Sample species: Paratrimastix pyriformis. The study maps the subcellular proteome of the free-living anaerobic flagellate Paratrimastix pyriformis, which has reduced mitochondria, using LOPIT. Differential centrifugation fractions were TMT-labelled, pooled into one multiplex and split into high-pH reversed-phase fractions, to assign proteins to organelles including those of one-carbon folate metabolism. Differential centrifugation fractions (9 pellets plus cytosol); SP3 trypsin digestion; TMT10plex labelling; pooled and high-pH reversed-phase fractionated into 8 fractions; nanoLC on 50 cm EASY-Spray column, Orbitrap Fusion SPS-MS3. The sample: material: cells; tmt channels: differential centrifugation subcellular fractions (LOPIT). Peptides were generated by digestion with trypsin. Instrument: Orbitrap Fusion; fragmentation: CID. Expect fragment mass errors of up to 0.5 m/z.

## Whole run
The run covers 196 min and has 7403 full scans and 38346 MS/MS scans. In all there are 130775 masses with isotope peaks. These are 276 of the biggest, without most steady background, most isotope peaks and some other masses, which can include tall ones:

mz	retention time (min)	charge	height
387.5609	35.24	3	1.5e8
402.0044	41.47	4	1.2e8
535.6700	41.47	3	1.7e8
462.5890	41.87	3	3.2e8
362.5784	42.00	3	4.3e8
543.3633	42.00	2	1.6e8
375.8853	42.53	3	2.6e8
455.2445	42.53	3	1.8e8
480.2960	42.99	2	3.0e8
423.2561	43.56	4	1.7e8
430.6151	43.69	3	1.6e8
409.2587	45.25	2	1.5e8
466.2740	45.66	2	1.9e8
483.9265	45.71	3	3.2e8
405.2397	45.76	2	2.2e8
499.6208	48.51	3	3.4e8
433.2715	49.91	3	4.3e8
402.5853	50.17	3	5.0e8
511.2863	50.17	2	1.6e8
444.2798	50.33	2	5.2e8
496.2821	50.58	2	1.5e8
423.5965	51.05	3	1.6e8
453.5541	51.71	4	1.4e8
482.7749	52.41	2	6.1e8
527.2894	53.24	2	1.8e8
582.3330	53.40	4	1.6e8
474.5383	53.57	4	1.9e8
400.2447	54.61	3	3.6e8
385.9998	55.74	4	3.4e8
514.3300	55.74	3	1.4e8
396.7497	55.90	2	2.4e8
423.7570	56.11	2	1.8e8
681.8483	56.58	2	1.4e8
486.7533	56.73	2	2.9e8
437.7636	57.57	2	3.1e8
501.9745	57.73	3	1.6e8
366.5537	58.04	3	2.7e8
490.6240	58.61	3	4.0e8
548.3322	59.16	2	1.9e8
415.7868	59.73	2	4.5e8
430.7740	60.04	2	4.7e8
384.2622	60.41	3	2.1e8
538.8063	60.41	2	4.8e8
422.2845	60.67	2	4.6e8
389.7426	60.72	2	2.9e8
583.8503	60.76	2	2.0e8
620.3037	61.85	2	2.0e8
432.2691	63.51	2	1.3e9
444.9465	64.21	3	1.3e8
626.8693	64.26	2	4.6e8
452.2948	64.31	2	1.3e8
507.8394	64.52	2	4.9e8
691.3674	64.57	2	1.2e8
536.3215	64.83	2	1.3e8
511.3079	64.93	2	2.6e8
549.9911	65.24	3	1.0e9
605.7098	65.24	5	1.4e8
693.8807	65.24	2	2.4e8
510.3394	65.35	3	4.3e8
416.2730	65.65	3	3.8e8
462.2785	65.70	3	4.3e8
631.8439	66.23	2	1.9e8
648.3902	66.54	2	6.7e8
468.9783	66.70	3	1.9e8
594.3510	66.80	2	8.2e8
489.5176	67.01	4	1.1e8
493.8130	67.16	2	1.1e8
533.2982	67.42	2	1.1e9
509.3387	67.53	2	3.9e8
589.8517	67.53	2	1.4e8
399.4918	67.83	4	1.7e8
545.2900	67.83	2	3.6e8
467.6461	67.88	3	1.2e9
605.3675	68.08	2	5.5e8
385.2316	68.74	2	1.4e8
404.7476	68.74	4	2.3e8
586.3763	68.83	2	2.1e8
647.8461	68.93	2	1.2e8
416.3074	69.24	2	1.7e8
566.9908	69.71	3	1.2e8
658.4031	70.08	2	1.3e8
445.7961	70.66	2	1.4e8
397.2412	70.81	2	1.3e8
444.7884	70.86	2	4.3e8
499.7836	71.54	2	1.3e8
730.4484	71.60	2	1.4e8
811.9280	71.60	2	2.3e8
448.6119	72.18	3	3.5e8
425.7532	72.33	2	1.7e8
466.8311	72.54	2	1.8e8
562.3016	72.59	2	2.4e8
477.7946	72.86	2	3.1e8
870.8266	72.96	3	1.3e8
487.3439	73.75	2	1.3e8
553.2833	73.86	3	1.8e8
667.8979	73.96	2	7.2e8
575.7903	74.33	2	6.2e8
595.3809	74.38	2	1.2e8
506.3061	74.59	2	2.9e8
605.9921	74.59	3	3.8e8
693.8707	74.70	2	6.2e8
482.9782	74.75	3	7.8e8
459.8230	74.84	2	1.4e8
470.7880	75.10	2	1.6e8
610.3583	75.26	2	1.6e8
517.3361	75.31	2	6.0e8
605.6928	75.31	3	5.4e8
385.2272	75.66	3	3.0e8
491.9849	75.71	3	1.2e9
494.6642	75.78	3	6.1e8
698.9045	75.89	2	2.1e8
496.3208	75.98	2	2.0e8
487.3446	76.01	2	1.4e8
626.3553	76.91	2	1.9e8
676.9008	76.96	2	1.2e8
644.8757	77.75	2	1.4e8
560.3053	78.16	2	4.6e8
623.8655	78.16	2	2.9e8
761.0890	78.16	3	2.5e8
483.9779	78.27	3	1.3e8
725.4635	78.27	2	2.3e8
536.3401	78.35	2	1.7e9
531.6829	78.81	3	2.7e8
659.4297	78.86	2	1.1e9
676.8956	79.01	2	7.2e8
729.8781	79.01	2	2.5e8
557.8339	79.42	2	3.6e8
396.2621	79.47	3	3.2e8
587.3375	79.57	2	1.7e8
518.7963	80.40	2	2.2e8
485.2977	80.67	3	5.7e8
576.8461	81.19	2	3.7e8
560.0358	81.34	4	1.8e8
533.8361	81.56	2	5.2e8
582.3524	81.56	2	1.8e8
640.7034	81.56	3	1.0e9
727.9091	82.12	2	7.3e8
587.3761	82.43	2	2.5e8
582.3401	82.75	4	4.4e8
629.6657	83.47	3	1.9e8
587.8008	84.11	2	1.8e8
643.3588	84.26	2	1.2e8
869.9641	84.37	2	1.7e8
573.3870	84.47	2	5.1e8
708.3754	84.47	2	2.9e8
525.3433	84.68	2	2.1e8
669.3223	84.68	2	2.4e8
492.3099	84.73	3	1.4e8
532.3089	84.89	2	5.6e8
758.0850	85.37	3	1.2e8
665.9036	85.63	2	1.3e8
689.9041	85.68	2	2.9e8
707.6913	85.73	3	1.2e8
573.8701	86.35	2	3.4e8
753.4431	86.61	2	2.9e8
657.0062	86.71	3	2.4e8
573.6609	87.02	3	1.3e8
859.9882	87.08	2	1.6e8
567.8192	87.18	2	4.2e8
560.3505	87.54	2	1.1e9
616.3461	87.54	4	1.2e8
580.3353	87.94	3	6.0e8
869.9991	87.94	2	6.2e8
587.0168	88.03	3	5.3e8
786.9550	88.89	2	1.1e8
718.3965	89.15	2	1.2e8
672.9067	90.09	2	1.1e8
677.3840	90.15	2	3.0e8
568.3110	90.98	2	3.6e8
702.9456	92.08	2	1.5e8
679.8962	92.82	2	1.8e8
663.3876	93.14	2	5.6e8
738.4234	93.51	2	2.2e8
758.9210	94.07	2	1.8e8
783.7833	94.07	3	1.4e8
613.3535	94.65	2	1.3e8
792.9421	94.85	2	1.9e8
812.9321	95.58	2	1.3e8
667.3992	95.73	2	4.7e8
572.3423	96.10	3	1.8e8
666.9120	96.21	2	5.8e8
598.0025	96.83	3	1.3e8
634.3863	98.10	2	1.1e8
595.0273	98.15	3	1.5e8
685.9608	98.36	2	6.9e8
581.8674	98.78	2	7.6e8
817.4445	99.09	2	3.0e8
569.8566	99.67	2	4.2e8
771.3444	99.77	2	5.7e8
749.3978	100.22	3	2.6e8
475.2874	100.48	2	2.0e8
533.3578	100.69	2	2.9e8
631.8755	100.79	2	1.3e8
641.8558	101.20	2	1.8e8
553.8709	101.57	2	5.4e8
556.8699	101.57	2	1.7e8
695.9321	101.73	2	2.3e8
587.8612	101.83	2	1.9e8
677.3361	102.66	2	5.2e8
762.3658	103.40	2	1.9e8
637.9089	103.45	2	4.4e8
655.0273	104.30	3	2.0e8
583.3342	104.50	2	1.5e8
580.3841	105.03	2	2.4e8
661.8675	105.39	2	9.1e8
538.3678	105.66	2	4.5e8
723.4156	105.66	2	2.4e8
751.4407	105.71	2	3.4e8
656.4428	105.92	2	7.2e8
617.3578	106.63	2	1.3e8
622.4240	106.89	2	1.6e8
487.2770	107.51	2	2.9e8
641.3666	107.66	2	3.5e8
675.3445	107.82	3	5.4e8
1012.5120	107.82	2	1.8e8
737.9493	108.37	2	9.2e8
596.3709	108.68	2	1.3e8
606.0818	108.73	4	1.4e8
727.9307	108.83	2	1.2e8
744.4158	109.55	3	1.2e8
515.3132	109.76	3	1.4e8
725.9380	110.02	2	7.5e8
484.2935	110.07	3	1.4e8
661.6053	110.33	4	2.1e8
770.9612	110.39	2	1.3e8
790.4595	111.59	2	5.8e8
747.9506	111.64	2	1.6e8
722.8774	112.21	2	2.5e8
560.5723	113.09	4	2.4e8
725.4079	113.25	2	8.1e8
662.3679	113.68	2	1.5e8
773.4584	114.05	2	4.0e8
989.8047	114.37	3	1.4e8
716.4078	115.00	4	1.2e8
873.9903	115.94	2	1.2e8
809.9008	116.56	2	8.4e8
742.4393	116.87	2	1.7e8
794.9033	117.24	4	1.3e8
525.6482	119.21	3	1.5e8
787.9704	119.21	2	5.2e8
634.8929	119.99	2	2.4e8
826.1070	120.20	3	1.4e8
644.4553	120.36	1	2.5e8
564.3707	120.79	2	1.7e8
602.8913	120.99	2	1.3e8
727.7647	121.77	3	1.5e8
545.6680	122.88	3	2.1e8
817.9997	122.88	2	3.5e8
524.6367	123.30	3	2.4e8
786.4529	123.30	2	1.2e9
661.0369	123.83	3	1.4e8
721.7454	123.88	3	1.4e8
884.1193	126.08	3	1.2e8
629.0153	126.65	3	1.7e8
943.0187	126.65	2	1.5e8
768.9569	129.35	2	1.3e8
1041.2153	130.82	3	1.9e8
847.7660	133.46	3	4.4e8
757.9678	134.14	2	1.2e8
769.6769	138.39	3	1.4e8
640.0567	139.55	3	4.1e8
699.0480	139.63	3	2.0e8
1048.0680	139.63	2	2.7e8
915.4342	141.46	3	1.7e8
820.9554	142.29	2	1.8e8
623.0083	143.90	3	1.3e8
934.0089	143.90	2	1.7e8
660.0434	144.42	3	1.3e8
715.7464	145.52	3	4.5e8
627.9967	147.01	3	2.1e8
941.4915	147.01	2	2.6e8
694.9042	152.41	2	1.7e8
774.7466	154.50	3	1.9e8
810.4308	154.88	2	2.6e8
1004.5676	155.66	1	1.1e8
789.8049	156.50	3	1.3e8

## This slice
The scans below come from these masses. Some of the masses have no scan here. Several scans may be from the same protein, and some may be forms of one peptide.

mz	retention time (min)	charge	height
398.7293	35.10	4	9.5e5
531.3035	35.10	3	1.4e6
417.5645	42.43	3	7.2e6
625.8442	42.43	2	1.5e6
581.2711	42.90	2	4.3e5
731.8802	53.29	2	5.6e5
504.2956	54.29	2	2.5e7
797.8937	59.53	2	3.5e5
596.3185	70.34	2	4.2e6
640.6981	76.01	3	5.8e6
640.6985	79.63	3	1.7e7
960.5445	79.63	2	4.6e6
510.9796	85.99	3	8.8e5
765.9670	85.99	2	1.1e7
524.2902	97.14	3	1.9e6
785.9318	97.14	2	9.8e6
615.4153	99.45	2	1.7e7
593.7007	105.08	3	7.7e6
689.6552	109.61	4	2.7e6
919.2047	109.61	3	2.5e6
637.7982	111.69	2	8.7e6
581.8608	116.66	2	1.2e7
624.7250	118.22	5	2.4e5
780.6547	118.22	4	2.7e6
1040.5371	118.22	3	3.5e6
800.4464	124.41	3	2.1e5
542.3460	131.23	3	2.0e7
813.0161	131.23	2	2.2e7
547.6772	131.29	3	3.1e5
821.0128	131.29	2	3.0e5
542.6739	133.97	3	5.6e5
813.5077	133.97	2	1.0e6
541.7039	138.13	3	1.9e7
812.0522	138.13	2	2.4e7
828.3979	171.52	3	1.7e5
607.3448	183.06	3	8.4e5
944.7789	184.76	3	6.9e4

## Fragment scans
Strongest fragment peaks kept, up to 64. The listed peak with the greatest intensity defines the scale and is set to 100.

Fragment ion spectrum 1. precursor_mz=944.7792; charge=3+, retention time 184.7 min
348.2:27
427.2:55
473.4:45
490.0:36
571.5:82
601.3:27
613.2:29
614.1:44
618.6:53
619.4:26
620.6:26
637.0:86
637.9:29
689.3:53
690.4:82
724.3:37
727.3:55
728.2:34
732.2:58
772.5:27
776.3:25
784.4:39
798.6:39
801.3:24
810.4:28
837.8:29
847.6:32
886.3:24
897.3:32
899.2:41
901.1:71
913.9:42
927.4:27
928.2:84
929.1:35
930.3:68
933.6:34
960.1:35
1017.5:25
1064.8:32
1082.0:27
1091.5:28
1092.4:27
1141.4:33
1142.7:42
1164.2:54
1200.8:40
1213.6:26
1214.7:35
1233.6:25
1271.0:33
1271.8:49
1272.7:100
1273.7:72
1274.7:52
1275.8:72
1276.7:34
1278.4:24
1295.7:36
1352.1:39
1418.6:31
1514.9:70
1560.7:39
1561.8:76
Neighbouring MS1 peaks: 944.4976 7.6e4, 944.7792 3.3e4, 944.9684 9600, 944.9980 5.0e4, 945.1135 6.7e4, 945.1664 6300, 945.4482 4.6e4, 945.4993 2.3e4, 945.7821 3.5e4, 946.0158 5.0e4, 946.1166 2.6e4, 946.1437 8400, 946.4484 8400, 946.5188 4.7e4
Marked peaks: no assignments
Rank 1: no confident match

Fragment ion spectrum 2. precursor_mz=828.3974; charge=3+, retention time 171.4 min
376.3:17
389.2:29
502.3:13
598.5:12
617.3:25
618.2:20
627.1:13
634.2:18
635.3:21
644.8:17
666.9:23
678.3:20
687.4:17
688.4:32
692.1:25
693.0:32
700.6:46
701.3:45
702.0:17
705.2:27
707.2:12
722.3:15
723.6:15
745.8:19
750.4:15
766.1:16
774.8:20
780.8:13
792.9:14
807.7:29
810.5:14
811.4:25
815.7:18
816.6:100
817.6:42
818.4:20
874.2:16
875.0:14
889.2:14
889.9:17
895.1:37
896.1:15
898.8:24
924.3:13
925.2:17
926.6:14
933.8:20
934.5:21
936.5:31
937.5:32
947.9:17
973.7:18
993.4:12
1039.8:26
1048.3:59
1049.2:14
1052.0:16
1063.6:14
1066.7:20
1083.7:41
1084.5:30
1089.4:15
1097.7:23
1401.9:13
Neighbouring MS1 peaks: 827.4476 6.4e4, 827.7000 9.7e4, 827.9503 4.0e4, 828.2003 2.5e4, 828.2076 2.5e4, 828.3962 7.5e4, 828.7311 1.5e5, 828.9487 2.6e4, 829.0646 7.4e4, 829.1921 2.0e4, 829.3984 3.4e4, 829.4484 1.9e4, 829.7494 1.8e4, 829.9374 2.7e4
Marked peaks: 389.2 = y3, 502.3 = y4, 617.3 = y5, 635.3 = b9-H2O^2, 644.8 = b9^2, 687.4 = b5-H2O, 688.4 = y6, 700.6 = b10^2, 774.8 = b11^2, 933.8 = b14^2, 936.5 = y8, 1048.3 = b16^2, 1083.7 = y9, 1084.5 = y9 iso1, 1097.7 = b17^2
Rank 1: (tmt)-EGFAAW(kyn)YDNIM(ox)TFADIVDR - 90%
Source protein: proline--tRNA ligase (PAPYR_8004, A0ABQ8UBN1)

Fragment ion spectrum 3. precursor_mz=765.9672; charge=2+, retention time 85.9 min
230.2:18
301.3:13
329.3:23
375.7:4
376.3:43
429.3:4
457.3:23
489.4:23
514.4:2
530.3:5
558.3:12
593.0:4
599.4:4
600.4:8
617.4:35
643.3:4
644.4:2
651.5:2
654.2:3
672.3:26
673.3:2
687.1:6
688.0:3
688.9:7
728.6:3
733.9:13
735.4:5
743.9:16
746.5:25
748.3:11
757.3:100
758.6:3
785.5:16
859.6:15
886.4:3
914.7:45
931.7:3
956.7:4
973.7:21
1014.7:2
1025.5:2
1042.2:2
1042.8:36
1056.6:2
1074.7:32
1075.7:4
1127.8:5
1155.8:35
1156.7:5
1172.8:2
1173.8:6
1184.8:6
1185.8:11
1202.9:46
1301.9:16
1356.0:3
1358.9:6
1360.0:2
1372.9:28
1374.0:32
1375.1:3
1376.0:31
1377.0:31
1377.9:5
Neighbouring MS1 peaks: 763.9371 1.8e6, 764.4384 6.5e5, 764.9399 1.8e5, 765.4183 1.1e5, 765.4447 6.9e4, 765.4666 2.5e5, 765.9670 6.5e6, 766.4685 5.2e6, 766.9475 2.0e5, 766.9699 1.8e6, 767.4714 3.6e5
Marked peaks: 301.3 = a1, 329.3 = b1, 376.3 = y1, 429.3 = a2, 457.3 = b2, 489.4 = y2, 530.3 = a3, 558.3 = b3, 593.0 = y8-H2O^2, 599.4 = y3-H2O, 600.4 = y3-NH3, 617.4 = y3, 672.3 = b4, 673.3 = b4 iso1, 728.6 = y4-H2O, 746.5 = y4, 757.3 = p-H2O^2, 785.5 = b5, 859.6 = y5, 914.7 = b6, 956.7 = y6-NH3, 973.7 = y6, 1014.7 = a7, 1042.8 = b7, 1056.6 = y7-H2O, 1074.7 = y7, 1075.7 = y7 iso1, 1155.8 = b8, 1156.7 = b8 iso1, 1184.8 = y8-H2O, 1185.8 = y8-NH3, 1202.9 = y8
Rank 1: (tmt)-VQTNLEQIK(tmt) - 99%
Source protein: Response regulator (PAPYR_5557, A0ABQ8UH70)

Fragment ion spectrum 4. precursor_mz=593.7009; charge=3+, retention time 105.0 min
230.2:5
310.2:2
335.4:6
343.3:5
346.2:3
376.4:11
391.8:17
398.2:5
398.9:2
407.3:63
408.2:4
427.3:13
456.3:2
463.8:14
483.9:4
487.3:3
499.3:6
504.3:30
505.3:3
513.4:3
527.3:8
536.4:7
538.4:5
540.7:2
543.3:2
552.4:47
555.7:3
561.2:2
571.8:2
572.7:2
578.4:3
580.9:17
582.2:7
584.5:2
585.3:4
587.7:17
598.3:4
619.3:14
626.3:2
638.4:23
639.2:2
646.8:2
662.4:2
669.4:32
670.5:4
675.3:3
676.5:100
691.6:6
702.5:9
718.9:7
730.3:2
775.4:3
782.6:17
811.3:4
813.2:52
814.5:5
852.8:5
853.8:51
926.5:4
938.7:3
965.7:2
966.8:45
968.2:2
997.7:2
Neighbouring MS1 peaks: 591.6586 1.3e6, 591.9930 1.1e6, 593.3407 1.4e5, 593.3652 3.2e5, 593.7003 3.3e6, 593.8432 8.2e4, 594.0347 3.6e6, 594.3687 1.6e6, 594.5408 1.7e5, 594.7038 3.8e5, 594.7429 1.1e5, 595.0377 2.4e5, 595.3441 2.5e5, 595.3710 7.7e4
Marked peaks: 343.3 = b1, 376.4 = y1, 391.8 = b6^2, 407.3 = y5^2, 427.3 = b7^2, 456.3 = b2, 463.8 = y6^2, 483.9 = b8^2, 487.3 = y2-NH3, 504.3 = y2, 505.3 = y2 iso1, 527.3 = b3, 552.4 = b9^2, 580.9 = b10^2, 587.7 = p-H2O^3, 598.3 = b4, 619.3 = y3, 638.4 = b11^2, 669.4 = b5, 670.5 = b5 iso1, 676.5 = y4, 702.5 = b12^2, 718.9 = y12^2, 782.6 = b6, 813.2 = y5, 853.8 = b7, 926.5 = y6, 966.8 = b8, 997.7 = y7
Rank 1: (tmt)-ILAAALAIHGDQK(tmt) - 99%
Source protein: proline--tRNA ligase (PAPYR_8004, A0ABQ8UBN1)

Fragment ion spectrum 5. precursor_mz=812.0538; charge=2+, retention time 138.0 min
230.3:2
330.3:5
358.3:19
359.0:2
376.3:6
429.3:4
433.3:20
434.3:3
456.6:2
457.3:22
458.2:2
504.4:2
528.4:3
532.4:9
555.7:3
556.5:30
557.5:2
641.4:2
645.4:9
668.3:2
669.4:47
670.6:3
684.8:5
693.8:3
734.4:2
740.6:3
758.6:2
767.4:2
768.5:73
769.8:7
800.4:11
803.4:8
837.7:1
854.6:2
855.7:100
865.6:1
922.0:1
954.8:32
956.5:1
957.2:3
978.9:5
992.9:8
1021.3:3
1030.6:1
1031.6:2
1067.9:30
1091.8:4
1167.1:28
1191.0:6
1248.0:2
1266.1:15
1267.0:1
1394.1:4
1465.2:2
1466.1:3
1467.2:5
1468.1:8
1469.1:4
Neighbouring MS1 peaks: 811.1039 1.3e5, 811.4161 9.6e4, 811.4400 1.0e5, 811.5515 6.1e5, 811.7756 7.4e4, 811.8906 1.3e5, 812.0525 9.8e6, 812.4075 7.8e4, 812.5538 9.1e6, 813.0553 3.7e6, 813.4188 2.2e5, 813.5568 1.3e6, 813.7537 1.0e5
Marked peaks: 330.3 = a1, 358.3 = b1, 376.3 = y1, 429.3 = a2, 433.3 = y2, 434.3 = y2 iso1, 457.3 = b2, 458.2 = b2 iso1, 528.4 = a3, 532.4 = y3, 556.5 = b3, 557.5 = b3 iso1, 641.4 = a4, 645.4 = y4, 669.4 = b4, 670.6 = b4 iso1, 768.5 = b5, 803.4 = p-H2O^2, 855.7 = y6, 865.6 = b6, 954.8 = y7, 978.9 = b7, 1067.9 = y8, 1091.8 = b8, 1167.1 = y9, 1191.0 = b9, 1266.1 = y10, 1267.0 = y10 iso1
Rank 1: (tmt)-QVVIVPILVGK(tmt) - 99%
Source protein: proline--tRNA ligase (PAPYR_8004, A0ABQ8UBN1)

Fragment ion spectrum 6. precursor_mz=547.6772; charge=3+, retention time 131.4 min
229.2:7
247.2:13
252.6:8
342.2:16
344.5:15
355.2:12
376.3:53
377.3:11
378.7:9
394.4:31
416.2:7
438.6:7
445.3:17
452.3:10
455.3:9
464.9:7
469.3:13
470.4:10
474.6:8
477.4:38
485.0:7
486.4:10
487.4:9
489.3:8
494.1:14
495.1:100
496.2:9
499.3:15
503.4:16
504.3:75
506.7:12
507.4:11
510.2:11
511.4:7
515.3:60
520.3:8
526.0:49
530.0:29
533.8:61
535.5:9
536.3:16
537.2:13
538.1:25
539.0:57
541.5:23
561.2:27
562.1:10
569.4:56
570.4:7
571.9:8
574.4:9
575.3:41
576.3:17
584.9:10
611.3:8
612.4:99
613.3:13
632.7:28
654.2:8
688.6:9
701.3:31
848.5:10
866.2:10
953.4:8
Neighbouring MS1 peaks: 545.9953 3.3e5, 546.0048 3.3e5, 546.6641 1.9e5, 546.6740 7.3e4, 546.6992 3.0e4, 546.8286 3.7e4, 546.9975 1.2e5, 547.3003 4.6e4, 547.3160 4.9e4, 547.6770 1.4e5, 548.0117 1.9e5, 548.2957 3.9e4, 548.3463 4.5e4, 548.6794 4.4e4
Marked peaks: 252.6 = y2^2, 355.2 = b5^2, 376.3 = y1, 377.3 = y1 iso1, 477.4 = b7^2, 486.4 = y2-H2O, 499.3 = b3, 504.3 = y2, 515.3 = y7^2, 533.8 = b8^2, 569.4 = b9^2, 571.9 = y8^2, 575.3 = y3, 576.3 = y3 iso1, 612.4 = b4, 613.3 = b4 iso1, 953.4 = b7
Rank 1: (tmt)-GLVLPPM(ox)LAQK(tmt) - 99%
Source protein: proline--tRNA ligase (PAPYR_8004, A0ABQ8UBN1)

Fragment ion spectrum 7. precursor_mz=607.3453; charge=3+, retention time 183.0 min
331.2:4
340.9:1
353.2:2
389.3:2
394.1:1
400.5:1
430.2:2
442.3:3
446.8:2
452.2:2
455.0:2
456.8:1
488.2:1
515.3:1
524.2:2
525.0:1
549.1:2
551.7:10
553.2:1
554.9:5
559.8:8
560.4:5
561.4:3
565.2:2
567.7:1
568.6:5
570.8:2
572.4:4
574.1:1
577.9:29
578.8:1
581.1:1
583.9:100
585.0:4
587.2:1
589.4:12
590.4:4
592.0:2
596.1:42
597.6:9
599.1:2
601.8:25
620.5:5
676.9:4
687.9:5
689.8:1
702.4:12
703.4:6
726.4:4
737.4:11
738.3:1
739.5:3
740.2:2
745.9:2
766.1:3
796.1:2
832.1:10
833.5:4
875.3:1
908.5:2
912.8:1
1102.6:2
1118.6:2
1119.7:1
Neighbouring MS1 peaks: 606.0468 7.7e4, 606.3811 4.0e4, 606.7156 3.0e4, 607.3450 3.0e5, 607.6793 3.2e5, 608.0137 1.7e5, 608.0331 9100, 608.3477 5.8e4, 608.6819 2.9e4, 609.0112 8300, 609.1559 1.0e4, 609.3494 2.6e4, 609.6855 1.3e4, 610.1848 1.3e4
Marked peaks: no assignments
Rank 1: no peptide assigned

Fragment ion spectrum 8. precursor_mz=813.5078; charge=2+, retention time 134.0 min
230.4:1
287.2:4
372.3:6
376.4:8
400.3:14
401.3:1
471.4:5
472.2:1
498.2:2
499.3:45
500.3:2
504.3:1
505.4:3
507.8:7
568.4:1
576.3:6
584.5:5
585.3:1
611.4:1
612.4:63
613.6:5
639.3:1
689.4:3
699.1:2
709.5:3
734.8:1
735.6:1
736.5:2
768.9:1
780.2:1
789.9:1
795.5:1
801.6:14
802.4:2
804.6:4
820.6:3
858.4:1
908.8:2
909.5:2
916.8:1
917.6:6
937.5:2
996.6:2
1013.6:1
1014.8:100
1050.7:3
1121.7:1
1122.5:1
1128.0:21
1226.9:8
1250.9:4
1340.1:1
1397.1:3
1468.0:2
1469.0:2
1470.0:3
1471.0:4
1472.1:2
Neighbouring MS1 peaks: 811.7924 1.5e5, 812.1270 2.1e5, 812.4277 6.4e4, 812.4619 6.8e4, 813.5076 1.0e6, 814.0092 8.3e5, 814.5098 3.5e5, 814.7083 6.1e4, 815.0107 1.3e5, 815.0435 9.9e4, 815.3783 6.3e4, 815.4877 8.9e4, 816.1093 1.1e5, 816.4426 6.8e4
Relative to scan 6, the neutral mass is about 15.01 Da lighter. Shared peaks include that scan's b3, b4 and y1. Moved by the same mass, divided by the ion's charge: scan 6's y7^2 to 507.8.
Marked peaks: 287.2 = b1, 372.3 = a2, 376.4 = y1, 400.3 = b2, 401.3 = b2 iso1, 471.4 = a3, 499.3 = b3, 500.3 = b3 iso1, 505.4 = y2, 507.8 = y7^2, 576.3 = y3, 584.5 = a4, 612.4 = b4, 613.6 = b4 iso1, 689.4 = y4, 709.5 = b5, 804.6 = p-H2O^2, 820.6 = y5, 917.6 = y6, 937.5 = b7, 996.6 = y7-H2O, 1014.8 = y7, 1050.7 = b8, 1128.0 = y8, 1226.9 = y9, 1250.9 = b10
Rank 1: (tmt)-GLVLPPMLAQ(deam)K(tmt) - 98%
Source protein: proline--tRNA ligase (PAPYR_8004, A0ABQ8UBN1)

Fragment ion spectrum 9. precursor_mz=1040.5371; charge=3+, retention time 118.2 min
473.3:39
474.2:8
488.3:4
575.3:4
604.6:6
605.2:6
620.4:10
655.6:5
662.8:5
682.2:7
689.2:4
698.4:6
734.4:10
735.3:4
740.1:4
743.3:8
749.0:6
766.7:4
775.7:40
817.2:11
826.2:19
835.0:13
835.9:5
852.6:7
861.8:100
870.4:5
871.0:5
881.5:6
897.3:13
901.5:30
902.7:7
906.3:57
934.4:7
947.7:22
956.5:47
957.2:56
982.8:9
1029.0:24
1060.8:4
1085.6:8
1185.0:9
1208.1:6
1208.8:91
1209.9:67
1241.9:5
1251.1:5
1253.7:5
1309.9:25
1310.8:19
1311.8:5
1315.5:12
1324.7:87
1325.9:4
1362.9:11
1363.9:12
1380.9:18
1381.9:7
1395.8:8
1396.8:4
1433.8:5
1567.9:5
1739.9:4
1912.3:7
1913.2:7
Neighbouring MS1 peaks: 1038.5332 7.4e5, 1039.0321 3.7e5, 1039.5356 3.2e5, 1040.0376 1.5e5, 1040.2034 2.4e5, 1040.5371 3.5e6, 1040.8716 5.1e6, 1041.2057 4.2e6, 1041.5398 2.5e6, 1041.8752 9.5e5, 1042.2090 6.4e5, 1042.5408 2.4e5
Marked peaks: 473.3 = y2, 474.2 = y2 iso1, 488.3 = b2, 575.3 = b3, 620.4 = y3, 655.6 = y9^2, 698.4 = b13^2, 734.4 = y4, 735.3 = y4 iso1, 740.1 = b14-H2O^2, 743.3 = b5, 749.0 = b14^2, 775.7 = b15-H2O^2, 826.2 = b16-H2O^2, 835.0 = b16^2, 861.8 = b17-H2O^2, 870.4 = b17^2, 881.5 = y5, 897.3 = b18-H2O^2, 901.5 = b7, 902.7 = b7 iso1, 906.3 = b18^2, 934.4 = y16^2, 947.7 = b19-H2O^2, 956.5 = b19^2, 982.8 = y6, 1060.8 = b21-H2O^2, 1085.6 = b9, 1185.0 = b23-H2O^2 or b23-NH3^2, 1208.8 = y8, 1209.9 = y8 iso1, 1241.9 = b24-H2O^2, 1253.7 = b11, 1309.9 = y9, 1310.8 = y9 iso1, 1315.5 = b25-H2O^2, 1324.7 = b12, 1362.9 = y10-H2O, 1363.9 = b26-H2O^2 or y10-NH3, 1380.9 = y10, 1381.9 = y10 iso1, 1395.8 = b13, 1396.8 = b13 iso1, 1433.8 = y11-H2O, 1567.9 = b15, 1739.9 = b17, 1912.3 = b19, 1913.2 = b19 iso1
Rank 1: (tmt)-EESPAGTPSPAAATATAATPETFNFPK(tmt) - 99%
Source protein: proline--tRNA ligase (PAPYR_8004, A0ABQ8UBN1)

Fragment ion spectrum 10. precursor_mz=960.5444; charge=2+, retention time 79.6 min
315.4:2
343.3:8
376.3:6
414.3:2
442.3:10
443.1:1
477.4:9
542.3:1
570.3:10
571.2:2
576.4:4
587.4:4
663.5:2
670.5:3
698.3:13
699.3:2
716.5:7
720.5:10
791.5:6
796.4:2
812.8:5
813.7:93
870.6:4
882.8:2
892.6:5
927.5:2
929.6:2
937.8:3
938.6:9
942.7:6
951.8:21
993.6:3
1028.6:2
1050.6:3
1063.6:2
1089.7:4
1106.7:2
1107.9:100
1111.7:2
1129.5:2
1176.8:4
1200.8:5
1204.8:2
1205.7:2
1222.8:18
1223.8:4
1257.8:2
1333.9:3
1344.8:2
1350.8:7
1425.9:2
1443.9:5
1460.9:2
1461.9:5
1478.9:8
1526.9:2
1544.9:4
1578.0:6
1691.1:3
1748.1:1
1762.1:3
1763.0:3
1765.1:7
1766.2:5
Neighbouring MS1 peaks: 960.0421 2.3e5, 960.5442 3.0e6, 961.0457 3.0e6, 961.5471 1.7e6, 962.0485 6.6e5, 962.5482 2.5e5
Marked peaks: 315.4 = a1, 343.3 = b1, 376.3 = y1, 442.3 = b2, 443.1 = b2 iso1, 477.4 = y2, 570.3 = b3, 571.2 = b3 iso1, 576.4 = y3, 663.5 = y4, 670.5 = a4, 698.3 = b4, 699.3 = b4 iso1, 720.5 = y5, 791.5 = y6, 796.4 = b5-NH3, 813.7 = b5, 870.6 = b6, 892.6 = y7, 927.5 = b7, 951.8 = p-H2O^2, 993.6 = y8, 1028.6 = b8, 1050.6 = y9, 1089.7 = y10-H2O, 1107.9 = y10, 1111.7 = b9-H2O, 1129.5 = b9, 1200.8 = b10, 1204.8 = y11-H2O, 1222.8 = y11, 1223.8 = y11 iso1, 1257.8 = b11, 1333.9 = y12-NH3, 1344.8 = b12, 1350.8 = y12, 1425.9 = b13-H2O, 1443.9 = b13, 1460.9 = y13-H2O, 1461.9 = y13-NH3, 1478.9 = y13, 1526.9 = b14-H2O, 1544.9 = b14, 1578.0 = y14
Rank 1: (tmt)-LVQQN(deam)GGTTAGSVTK(tmt) - 99%
Source protein: BRCT domain-containing protein (PAPYR_8442, A0ABQ8UEP4)

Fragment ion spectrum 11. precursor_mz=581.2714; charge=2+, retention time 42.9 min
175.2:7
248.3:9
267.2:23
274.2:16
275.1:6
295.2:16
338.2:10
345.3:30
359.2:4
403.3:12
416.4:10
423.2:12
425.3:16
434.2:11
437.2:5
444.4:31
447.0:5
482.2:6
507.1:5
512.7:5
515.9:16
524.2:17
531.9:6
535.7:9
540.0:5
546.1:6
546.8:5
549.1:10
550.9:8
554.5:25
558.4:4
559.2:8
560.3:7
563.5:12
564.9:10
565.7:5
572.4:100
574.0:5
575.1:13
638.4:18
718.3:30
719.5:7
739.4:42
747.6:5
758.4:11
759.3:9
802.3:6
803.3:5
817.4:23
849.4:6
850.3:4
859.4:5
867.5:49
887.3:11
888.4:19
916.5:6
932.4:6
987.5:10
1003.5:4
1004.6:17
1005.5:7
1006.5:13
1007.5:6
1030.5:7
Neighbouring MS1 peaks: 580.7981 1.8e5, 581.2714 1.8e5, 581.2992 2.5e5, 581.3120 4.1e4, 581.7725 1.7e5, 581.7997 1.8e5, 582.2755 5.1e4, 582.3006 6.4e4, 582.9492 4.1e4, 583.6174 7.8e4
Marked peaks: 175.2 = y1, 267.2 = a2, 295.2 = b2, 338.2 = y2, 423.2 = b3, 425.3 = y7-H2O^2, 434.2 = y7^2, 437.2 = y3, 515.9 = y8^2, 524.2 = b4, 572.4 = p-H2O^2, 638.4 = y5 or b5, 739.4 = y6, 849.4 = y7-H2O, 867.5 = y7, 987.5 = b8, 1030.5 = y8
Rank 1: MYQTNSVYR - 99%
Source protein: proline--tRNA ligase (PAPYR_8004, A0ABQ8UBN1)

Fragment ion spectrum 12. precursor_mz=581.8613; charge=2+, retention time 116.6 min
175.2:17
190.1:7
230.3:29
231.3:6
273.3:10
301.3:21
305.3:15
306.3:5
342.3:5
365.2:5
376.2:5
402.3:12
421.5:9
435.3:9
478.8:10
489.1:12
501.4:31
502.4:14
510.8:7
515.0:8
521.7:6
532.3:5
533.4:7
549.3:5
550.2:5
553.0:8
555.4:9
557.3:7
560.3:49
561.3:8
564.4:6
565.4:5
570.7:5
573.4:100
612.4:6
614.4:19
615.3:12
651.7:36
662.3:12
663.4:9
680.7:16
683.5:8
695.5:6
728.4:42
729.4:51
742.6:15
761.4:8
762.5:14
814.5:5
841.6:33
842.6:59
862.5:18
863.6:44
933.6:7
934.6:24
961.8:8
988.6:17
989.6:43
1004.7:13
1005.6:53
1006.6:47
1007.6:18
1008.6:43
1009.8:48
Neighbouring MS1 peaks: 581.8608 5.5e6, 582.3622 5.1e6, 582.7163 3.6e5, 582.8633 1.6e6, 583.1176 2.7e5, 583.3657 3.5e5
Marked peaks: 175.2 = y1, 273.3 = a1, 301.3 = b1, 402.3 = b2, 435.3 = y3, 501.4 = b3, 502.4 = b3 iso1, 532.3 = y4-NH3, 549.3 = y4, 614.4 = b4, 662.3 = y5, 728.4 = b5, 761.4 = y6, 841.6 = b6, 862.5 = y7, 988.6 = b7
Rank 1: (tmt)-ATVLNLFR - 99%
Source protein: Major facilitator superfamily (PAPYR_8572, A0ABQ8UFV2)

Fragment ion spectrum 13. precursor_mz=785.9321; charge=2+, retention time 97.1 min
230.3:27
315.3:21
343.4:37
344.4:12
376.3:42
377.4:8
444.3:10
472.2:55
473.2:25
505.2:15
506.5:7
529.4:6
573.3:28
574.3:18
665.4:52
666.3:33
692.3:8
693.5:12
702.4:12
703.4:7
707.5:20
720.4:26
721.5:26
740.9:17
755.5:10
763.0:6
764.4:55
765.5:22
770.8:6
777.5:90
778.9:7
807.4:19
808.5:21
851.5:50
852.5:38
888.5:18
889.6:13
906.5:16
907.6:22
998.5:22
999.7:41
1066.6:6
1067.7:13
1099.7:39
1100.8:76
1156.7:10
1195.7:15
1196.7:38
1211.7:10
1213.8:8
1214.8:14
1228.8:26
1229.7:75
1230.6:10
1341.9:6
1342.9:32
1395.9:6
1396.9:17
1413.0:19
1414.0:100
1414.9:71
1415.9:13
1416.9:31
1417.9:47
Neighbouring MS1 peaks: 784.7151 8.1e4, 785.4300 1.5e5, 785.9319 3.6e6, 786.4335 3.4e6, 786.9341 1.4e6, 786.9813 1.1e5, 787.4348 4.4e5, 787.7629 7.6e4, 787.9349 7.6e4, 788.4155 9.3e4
Marked peaks: 315.3 = a1, 343.4 = b1, 376.3 = y1, 377.4 = y1 iso1, 444.3 = a2, 472.2 = b2, 505.2 = y2, 573.3 = b3, 665.4 = y3, 702.4 = b4-H2O, 703.4 = b4-H2O iso1, 720.4 = b4, 764.4 = y4, 765.5 = y4 iso1, 807.4 = b5, 851.5 = y5, 888.5 = b6-H2O, 889.6 = b6-H2O iso1, 906.5 = b6, 998.5 = y6, 1066.6 = b7, 1099.7 = y7, 1195.7 = b8, 1228.8 = y8
Rank 1: (tmt)-IETFSVC(cam)EK(tmt) - 99%
Source protein: Cholinephosphotransferase 1 (PAPYR_9998, A0ABQ8U6W6)

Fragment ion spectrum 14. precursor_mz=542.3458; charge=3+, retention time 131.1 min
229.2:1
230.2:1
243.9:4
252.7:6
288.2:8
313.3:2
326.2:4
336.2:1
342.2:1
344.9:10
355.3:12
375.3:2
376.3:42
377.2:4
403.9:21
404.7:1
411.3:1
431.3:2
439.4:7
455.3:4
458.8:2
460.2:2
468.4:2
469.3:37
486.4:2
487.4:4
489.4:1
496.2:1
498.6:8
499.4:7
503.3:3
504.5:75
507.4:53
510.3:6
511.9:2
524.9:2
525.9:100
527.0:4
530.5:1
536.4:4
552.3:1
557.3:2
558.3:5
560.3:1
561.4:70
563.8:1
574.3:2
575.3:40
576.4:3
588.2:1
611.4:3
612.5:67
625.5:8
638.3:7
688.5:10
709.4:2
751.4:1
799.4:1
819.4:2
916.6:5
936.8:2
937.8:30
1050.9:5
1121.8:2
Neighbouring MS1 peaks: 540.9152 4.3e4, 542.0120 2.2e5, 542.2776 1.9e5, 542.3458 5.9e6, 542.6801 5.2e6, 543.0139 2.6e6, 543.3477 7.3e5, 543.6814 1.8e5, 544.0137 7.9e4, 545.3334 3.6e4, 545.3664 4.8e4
Against scan 8, this peptide measures about 0.99 Da lighter. The peaks in common include that scan's b4, b7, y1 and y7^2.
Marked peaks: 252.7 = y2^2, 288.2 = y3^2, 344.9 = y4^2, 355.3 = b5^2, 376.3 = y1, 377.2 = y1 iso1, 403.9 = b6^2, 469.3 = b7^2, 486.4 = y2-H2O, 487.4 = y2-NH3, 504.5 = y2, 507.4 = y7^2, 525.9 = b8^2, 558.3 = y3-NH3, 561.4 = b9^2, 575.3 = y3, 576.4 = y3 iso1, 612.5 = b4, 625.5 = b10^2, 688.5 = y4, 916.6 = y6, 937.8 = b7, 1121.8 = b9
Rank 1: (tmt)-GLVLPPMLAQK(tmt) - 99%
Source protein: proline--tRNA ligase (PAPYR_8004, A0ABQ8UBN1)

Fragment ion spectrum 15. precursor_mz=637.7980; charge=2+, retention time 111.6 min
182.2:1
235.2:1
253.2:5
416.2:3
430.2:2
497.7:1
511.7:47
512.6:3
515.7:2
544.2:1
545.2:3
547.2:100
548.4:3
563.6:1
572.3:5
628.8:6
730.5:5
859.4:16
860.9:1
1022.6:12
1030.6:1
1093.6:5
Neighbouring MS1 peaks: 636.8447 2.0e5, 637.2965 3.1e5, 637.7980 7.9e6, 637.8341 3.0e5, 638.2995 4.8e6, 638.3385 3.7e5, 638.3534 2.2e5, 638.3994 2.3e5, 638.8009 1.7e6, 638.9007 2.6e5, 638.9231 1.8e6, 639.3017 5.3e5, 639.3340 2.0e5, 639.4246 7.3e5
Marked peaks: 182.2 = y1, 235.2 = y2-H2O, 253.2 = y2, 416.2 = y3, 545.2 = y4, 628.8 = p-H2O^2, 730.5 = b4, 859.4 = b5, 1022.6 = b6, 1093.6 = b7
Rank 1: (tmt)-ENAWEYAY - 99%
Source protein: proline--tRNA ligase (PAPYR_8004, A0ABQ8UBN1)

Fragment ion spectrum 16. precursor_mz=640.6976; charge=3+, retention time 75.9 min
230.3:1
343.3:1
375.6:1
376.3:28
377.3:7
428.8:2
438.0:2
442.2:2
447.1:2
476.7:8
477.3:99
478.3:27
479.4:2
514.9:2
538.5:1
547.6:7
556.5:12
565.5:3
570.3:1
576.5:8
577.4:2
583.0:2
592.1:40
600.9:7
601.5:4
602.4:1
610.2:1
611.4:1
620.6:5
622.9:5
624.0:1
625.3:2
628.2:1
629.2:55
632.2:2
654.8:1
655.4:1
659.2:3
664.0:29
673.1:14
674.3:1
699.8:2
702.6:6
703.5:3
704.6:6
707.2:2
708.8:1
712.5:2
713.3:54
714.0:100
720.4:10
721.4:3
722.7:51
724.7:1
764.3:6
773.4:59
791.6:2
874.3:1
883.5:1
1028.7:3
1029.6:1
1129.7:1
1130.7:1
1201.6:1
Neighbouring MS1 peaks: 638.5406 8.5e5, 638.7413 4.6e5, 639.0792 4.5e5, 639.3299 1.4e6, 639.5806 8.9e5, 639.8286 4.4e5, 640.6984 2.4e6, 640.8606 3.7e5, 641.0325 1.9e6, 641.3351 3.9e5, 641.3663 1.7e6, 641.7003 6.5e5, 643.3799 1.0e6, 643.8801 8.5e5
Same neutral mass as scan 10, at another charge, but 4 min earlier. The peaks in common include that scan's b2, b8, y1, y2, y3, y5 and y6.
Marked peaks: 376.3 = y1, 377.3 = y1 iso1, 442.2 = b2, 447.1 = y7^2, 477.3 = y2, 478.3 = y2 iso1, 514.9 = b8^2, 556.5 = b9-H2O^2, 565.5 = b9^2, 576.5 = y3, 577.4 = y3 iso1, 592.1 = b10-H2O^2, 600.9 = b10^2, 620.6 = b11-H2O^2, 629.2 = b11^2, 664.0 = b12-H2O^2, 673.1 = b12^2, 702.6 = y5-H2O, 713.3 = b13-H2O^2, 720.4 = y5, 721.4 = y5 iso1, 722.7 = b13^2, 773.4 = b14^2, 791.6 = y6, 1028.7 = b8, 1029.6 = b8 iso1
Rank 1: (tmt)-LVQQN(deam)GGTTAGSVTK(tmt) - 55%; alternatively (tmt)-LVQQ(deam)NGGTTAGSVTK(tmt) - 40%; alternatively (tmt)-LVQ(deam)QNGGTTAGSVTK(tmt) - 5%
The doubt is over which residue is modified.
Source protein: BRCT domain-containing protein (PAPYR_8442, A0ABQ8UEP4)

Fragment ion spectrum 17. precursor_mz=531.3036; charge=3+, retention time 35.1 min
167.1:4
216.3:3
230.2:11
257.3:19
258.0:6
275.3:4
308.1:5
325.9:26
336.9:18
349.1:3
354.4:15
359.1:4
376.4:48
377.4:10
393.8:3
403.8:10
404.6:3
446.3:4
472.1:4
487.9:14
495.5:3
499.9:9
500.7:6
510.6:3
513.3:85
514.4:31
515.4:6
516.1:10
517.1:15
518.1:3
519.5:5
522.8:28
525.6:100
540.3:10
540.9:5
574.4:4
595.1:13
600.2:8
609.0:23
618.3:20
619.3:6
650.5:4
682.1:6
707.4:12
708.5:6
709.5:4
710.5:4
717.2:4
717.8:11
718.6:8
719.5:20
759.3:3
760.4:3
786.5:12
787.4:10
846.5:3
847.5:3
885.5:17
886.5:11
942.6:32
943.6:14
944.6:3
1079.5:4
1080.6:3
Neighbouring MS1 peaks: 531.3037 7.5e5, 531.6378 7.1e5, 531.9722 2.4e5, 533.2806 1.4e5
Marked peaks: 257.3 = y2^2, 325.9 = y3^2 or y7^3, 354.4 = y4^2, 376.4 = y1, 377.4 = y1 iso1, 393.8 = b6^2, 403.8 = y5^2, 446.3 = b2, 487.9 = y7^2, 513.3 = y2, 514.4 = y2 iso1, 525.6 = p-H2O^3, 540.3 = b9^2, 609.0 = b10^2, 618.3 = b4, 619.3 = b4 iso1, 650.5 = y3, 707.4 = y4, 708.5 = y4 iso1, 786.5 = b6, 885.5 = b7, 886.5 = b7 iso1, 942.6 = b8, 943.6 = b8 iso1, 1079.5 = b9, 1080.6 = b9 iso1
Rank 1: (tmt)-SEATPAVGHHK(tmt) - 99%
Source protein: Response regulator (PAPYR_5557, A0ABQ8UH70)

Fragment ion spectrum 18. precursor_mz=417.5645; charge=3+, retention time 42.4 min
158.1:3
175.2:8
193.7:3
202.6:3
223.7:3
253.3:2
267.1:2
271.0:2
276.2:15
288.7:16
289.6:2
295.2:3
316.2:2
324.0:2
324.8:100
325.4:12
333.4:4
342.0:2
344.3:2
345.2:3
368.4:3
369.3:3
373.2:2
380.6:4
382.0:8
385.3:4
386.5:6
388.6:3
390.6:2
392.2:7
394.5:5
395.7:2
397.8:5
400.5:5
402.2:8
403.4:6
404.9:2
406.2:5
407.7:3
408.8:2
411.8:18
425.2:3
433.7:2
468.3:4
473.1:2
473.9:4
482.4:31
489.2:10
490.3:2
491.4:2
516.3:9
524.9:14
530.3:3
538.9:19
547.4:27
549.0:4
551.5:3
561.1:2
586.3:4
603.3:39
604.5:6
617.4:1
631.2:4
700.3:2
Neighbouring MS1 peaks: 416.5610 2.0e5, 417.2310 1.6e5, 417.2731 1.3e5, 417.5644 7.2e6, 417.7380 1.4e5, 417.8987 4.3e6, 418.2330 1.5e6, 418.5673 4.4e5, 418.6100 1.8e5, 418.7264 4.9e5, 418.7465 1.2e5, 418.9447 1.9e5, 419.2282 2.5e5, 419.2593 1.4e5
Marked peaks: 175.2 = y1, 324.8 = b3^2, 402.2 = y3, 411.8 = p-H2O^3, 482.4 = b6^2, 489.2 = y4, 490.3 = y4 iso1, 516.3 = b2-NH3, 538.9 = b7^2, 603.3 = y5, 604.5 = y5 iso1
Rank 1: (tmt)-RFDNSNLR - 99%
Source protein: Cholinephosphotransferase 1 (PAPYR_9998, A0ABQ8U6W6)

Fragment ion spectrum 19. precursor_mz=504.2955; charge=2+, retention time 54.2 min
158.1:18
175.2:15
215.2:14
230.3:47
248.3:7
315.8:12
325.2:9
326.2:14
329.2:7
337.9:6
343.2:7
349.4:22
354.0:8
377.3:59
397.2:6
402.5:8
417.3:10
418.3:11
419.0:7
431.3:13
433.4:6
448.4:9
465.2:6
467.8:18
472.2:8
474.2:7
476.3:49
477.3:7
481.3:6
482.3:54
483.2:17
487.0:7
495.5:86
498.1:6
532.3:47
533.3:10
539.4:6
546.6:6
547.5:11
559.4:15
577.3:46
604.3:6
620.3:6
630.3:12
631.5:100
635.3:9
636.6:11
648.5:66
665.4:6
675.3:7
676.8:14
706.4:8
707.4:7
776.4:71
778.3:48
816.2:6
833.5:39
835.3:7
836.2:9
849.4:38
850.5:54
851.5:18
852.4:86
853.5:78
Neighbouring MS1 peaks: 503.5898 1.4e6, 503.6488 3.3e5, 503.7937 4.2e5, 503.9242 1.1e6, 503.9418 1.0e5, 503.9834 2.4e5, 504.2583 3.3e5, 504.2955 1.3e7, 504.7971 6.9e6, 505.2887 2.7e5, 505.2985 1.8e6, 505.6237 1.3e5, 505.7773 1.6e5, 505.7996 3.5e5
Marked peaks: 158.1 = y1-NH3, 175.2 = y1, 215.2 = y2-NH3, 343.2 = y3-NH3, 349.4 = a1, 377.3 = b1, 431.3 = y4, 448.4 = a2, 476.3 = b2, 477.3 = b2 iso1, 495.5 = p-H2O^2, 532.3 = y5, 533.3 = y5 iso1, 559.4 = b3-H2O, 577.3 = b3, 631.5 = y6, 648.5 = b4, 776.4 = b5, 833.5 = b6
Rank 1: (tmt)-FVTAQGR - 99%
Source protein: BRCT domain-containing protein (PAPYR_8442, A0ABQ8UEP4)

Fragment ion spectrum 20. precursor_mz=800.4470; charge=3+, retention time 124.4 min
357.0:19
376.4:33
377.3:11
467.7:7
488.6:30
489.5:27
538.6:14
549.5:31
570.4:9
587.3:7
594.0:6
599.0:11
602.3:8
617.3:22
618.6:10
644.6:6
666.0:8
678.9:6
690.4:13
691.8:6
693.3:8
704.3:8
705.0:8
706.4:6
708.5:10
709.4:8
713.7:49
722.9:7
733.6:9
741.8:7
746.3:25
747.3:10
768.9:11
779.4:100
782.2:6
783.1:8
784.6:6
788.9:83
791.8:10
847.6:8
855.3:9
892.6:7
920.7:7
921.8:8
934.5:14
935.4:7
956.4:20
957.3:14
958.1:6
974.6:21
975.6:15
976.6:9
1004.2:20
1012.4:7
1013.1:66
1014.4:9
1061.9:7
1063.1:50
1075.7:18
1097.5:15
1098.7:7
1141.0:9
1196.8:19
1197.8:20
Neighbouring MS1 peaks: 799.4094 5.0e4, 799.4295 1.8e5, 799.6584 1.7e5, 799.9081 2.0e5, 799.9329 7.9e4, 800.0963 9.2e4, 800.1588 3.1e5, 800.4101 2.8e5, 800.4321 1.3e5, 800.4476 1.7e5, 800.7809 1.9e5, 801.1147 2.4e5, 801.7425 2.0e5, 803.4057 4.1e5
Relative to scan 3, this peptide measures about 868.40 Da heavier. Shared peaks include that scan's y1, y3 and y4.
Marked peaks: 376.4 = y1, 377.3 = y1 iso1, 538.6 = y7^2, 549.5 = b7^2, 599.0 = b8^2, 602.3 = y8^2, 617.3 = y3, 693.3 = b4, 713.7 = b10^2, 733.6 = y10^2, 746.3 = y4, 747.3 = y4 iso1, 934.5 = b6, 935.4 = b6 iso1, 956.4 = b14^2, 974.6 = y6, 975.6 = y6 iso1, 1075.7 = y7, 1097.5 = b7, 1098.7 = b7 iso1, 1196.8 = b8
Rank 1: (tmt)-QTAYQLYVQTN(deam)LEQIK(tmt) - 85%; alternatively (tmt)-QTAYQLYVQTNLEQ(deam)IK(tmt) - 10%
The doubt is over which residue is modified.
Source protein: Response regulator (PAPYR_5557, A0ABQ8UH70)

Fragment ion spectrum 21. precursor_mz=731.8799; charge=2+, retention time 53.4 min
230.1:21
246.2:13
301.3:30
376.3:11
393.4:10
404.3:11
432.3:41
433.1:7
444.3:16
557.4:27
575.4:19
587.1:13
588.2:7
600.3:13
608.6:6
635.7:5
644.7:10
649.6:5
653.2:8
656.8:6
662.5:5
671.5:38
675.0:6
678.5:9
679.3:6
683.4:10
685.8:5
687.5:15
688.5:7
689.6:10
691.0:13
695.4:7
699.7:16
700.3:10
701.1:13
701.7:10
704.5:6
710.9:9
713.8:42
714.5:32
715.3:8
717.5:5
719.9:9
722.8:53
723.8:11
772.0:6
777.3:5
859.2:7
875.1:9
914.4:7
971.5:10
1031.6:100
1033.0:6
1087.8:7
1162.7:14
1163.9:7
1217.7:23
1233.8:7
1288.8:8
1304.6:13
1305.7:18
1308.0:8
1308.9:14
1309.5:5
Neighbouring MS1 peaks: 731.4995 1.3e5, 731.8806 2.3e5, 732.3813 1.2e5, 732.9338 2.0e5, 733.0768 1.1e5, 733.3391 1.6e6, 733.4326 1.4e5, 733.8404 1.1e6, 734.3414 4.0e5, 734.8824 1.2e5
Marked peaks: 246.2 = y2, 301.3 = b1, 404.3 = a2, 432.3 = b2, 433.1 = b2 iso1, 600.3 = b4, 683.4 = b5-H2O, 722.8 = p-H2O^2, 1031.6 = y11, 1162.7 = y12, 1163.9 = y12 iso1, 1217.7 = b11, 1288.8 = b12
Rank 1: (tmt)-AMPATASAGTEAR - 99%
Source protein: PKD/REJ-like domain-containing protein (PAPYR_10479, A0ABQ8U5X0)

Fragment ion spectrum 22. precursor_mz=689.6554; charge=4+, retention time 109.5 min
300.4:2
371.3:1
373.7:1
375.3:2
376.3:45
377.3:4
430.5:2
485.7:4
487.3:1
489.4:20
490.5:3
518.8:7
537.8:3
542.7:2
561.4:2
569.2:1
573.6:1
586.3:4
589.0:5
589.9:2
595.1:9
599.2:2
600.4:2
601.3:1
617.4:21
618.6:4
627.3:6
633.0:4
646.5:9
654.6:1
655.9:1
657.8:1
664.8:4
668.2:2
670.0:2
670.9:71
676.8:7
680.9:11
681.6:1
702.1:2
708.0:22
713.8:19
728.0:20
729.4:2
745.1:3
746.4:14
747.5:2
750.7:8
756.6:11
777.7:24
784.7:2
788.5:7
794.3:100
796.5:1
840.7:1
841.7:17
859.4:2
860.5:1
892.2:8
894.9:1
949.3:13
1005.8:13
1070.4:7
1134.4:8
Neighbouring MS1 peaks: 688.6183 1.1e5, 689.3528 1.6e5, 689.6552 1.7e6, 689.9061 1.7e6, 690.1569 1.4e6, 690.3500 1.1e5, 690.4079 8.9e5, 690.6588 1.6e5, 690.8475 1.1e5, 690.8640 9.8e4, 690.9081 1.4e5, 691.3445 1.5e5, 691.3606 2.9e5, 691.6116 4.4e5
Relative to scan 3, this peptide measures about 1224.67 Da heavier. The peaks in common include that scan's y1, y2, y3, y4 and y5.
Marked peaks: 376.3 = y1, 377.3 = y1 iso1, 489.4 = y2, 490.5 = y2 iso1, 537.8 = y7^2, 617.4 = y3, 646.5 = b7^2, 728.0 = b8^2, 729.4 = y4-NH3, 746.4 = y4, 747.5 = y4 iso1, 777.7 = b9^2, 788.5 = a3, 841.7 = b10^2, 859.4 = y5, 860.5 = y5 iso1, 892.2 = b11^2, 949.3 = b12^2, 1005.8 = b13^2, 1070.4 = b14^2, 1134.4 = b15^2
Rank 1: (tmt)-K(tmt)QTAYQLYVQTNLEQIK(tmt) - 99%
Source protein: Response regulator (PAPYR_5557, A0ABQ8UH70)

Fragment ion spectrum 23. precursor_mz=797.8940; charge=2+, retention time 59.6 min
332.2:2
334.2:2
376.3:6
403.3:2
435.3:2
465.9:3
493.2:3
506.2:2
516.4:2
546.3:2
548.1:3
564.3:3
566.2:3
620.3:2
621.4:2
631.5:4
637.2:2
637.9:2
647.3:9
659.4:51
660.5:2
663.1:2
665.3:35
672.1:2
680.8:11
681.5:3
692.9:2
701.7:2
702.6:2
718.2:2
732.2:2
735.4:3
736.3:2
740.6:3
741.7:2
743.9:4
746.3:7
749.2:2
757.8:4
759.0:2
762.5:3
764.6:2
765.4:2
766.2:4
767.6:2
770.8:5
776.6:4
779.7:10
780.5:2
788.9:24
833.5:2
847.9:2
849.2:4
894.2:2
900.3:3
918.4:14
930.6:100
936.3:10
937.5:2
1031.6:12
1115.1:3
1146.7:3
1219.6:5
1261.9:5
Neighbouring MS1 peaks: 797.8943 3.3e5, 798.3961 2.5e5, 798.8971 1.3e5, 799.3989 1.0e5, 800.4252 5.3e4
Marked peaks: 334.2 = b3, 376.3 = y1, 465.9 = y7^2, 516.4 = y8^2, 546.3 = b5-H2O, 564.3 = b5, 631.5 = y10^2, 647.3 = b6-H2O, 659.4 = y4, 660.5 = y4 iso1, 665.3 = b6, 680.8 = y11^2, 746.3 = y5, 788.9 = p-H2O^2, 833.5 = y6, 849.2 = b8, 918.4 = b9-H2O, 930.6 = y7, 936.3 = b9, 937.5 = b9 iso1, 1031.6 = y8, 1146.7 = y9, 1219.6 = b12
Rank 1: AYVDDTPSSPGEK(tmt) - 99%
Source protein: proline--tRNA ligase (PAPYR_8004, A0ABQ8UBN1)

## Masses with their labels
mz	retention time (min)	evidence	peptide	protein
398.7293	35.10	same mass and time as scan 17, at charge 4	(tmt)-SEATPAVGHHK(tmt)	Response regulator (A0ABQ8UH70)
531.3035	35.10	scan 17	(tmt)-SEATPAVGHHK(tmt)	Response regulator (A0ABQ8UH70)
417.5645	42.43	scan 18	(tmt)-RFDNSNLR	Cholinephosphotransferase 1 (A0ABQ8U6W6)
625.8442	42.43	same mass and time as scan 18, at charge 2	(tmt)-RFDNSNLR	Cholinephosphotransferase 1 (A0ABQ8U6W6)
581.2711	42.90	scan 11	MYQTNSVYR	proline--tRNA ligase (A0ABQ8UBN1)
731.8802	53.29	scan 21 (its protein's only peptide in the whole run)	(tmt)-AMPATASAGTEAR	PKD/REJ-like domain-containing protein (A0ABQ8U5X0) (rests on one peptide)
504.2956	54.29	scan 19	(tmt)-FVTAQGR	BRCT domain-containing protein (A0ABQ8UEP4)
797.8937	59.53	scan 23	AYVDDTPSSPGEK(tmt)	proline--tRNA ligase (A0ABQ8UBN1)
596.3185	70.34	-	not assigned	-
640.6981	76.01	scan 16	(tmt)-LVQQN(deam)GGTTAGSVTK(tmt) (site uncertain)	BRCT domain-containing protein (A0ABQ8UEP4)
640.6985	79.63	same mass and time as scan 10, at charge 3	(tmt)-LVQQN(deam)GGTTAGSVTK(tmt)	BRCT domain-containing protein (A0ABQ8UEP4)
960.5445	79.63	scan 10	(tmt)-LVQQN(deam)GGTTAGSVTK(tmt)	BRCT domain-containing protein (A0ABQ8UEP4)
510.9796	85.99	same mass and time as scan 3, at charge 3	(tmt)-VQTNLEQIK(tmt)	Response regulator (A0ABQ8UH70)
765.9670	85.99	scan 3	(tmt)-VQTNLEQIK(tmt)	Response regulator (A0ABQ8UH70)
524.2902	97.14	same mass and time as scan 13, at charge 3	(tmt)-IETFSVC(cam)EK(tmt)	Cholinephosphotransferase 1 (A0ABQ8U6W6)
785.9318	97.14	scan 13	(tmt)-IETFSVC(cam)EK(tmt)	Cholinephosphotransferase 1 (A0ABQ8U6W6)
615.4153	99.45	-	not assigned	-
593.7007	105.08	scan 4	(tmt)-ILAAALAIHGDQK(tmt)	proline--tRNA ligase (A0ABQ8UBN1)
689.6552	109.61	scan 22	(tmt)-K(tmt)QTAYQLYVQTNLEQIK(tmt)	Response regulator (A0ABQ8UH70)
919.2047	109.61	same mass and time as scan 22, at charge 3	(tmt)-K(tmt)QTAYQLYVQTNLEQIK(tmt)	Response regulator (A0ABQ8UH70)
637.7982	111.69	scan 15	(tmt)-ENAWEYAY	proline--tRNA ligase (A0ABQ8UBN1)
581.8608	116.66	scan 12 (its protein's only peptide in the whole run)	(tmt)-ATVLNLFR	Major facilitator superfamily (A0ABQ8UFV2) (rests on one peptide)
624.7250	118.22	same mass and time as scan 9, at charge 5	(tmt)-EESPAGTPSPAAATATAATPETFNFPK(tmt)	proline--tRNA ligase (A0ABQ8UBN1)
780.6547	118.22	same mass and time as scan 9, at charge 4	(tmt)-EESPAGTPSPAAATATAATPETFNFPK(tmt)	proline--tRNA ligase (A0ABQ8UBN1)
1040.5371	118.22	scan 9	(tmt)-EESPAGTPSPAAATATAATPETFNFPK(tmt)	proline--tRNA ligase (A0ABQ8UBN1)
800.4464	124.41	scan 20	(tmt)-QTAYQLYVQTN(deam)LEQIK(tmt) (site uncertain)	Response regulator (A0ABQ8UH70)
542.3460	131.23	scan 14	(tmt)-GLVLPPMLAQK(tmt)	proline--tRNA ligase (A0ABQ8UBN1)
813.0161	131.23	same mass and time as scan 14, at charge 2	(tmt)-GLVLPPMLAQK(tmt)	proline--tRNA ligase (A0ABQ8UBN1)
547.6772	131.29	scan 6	(tmt)-GLVLPPM(ox)LAQK(tmt)	proline--tRNA ligase (A0ABQ8UBN1)
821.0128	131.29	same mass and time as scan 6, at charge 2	(tmt)-GLVLPPM(ox)LAQK(tmt)	proline--tRNA ligase (A0ABQ8UBN1)
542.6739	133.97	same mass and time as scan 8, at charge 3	(tmt)-GLVLPPMLAQ(deam)K(tmt)	proline--tRNA ligase (A0ABQ8UBN1)
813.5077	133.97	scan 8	(tmt)-GLVLPPMLAQ(deam)K(tmt)	proline--tRNA ligase (A0ABQ8UBN1)
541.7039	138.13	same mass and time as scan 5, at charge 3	(tmt)-QVVIVPILVGK(tmt)	proline--tRNA ligase (A0ABQ8UBN1)
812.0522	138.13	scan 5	(tmt)-QVVIVPILVGK(tmt)	proline--tRNA ligase (A0ABQ8UBN1)
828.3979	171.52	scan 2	(tmt)-EGFAAW(kyn)YDNIM(ox)TFADIVDR	proline--tRNA ligase (A0ABQ8UBN1)
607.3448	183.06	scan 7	not assigned	-
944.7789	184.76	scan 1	not assigned	-

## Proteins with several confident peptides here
- Scans 2, 4, 5, 6, 8, 9, 11, 14, 15 and 23: 8 peptides of proline--tRNA ligase (PAPYR_8004, A0ABQ8UBN1). These scans cover residues 66-92, 95-113, 218-226, 333-340, 350-384 and 409-421 of its 570 residues.
- Scans 3, 17, 20 and 22: 4 peptides of Response regulator (PAPYR_5557, A0ABQ8UH70). These scans cover residues 2697-2707 and 2709-2725 of its 2758 residues.
- Scans 10, 16 and 19: 2 peptides of BRCT domain-containing protein (PAPYR_8442, A0ABQ8UEP4). These scans cover residues 176-190 and 207-213 of its 222 residues.
- Scans 13 and 18: 2 peptides of Cholinephosphotransferase 1 (PAPYR_9998, A0ABQ8U6W6). These scans cover residues 4-11 and 20-28 of its 416 residues.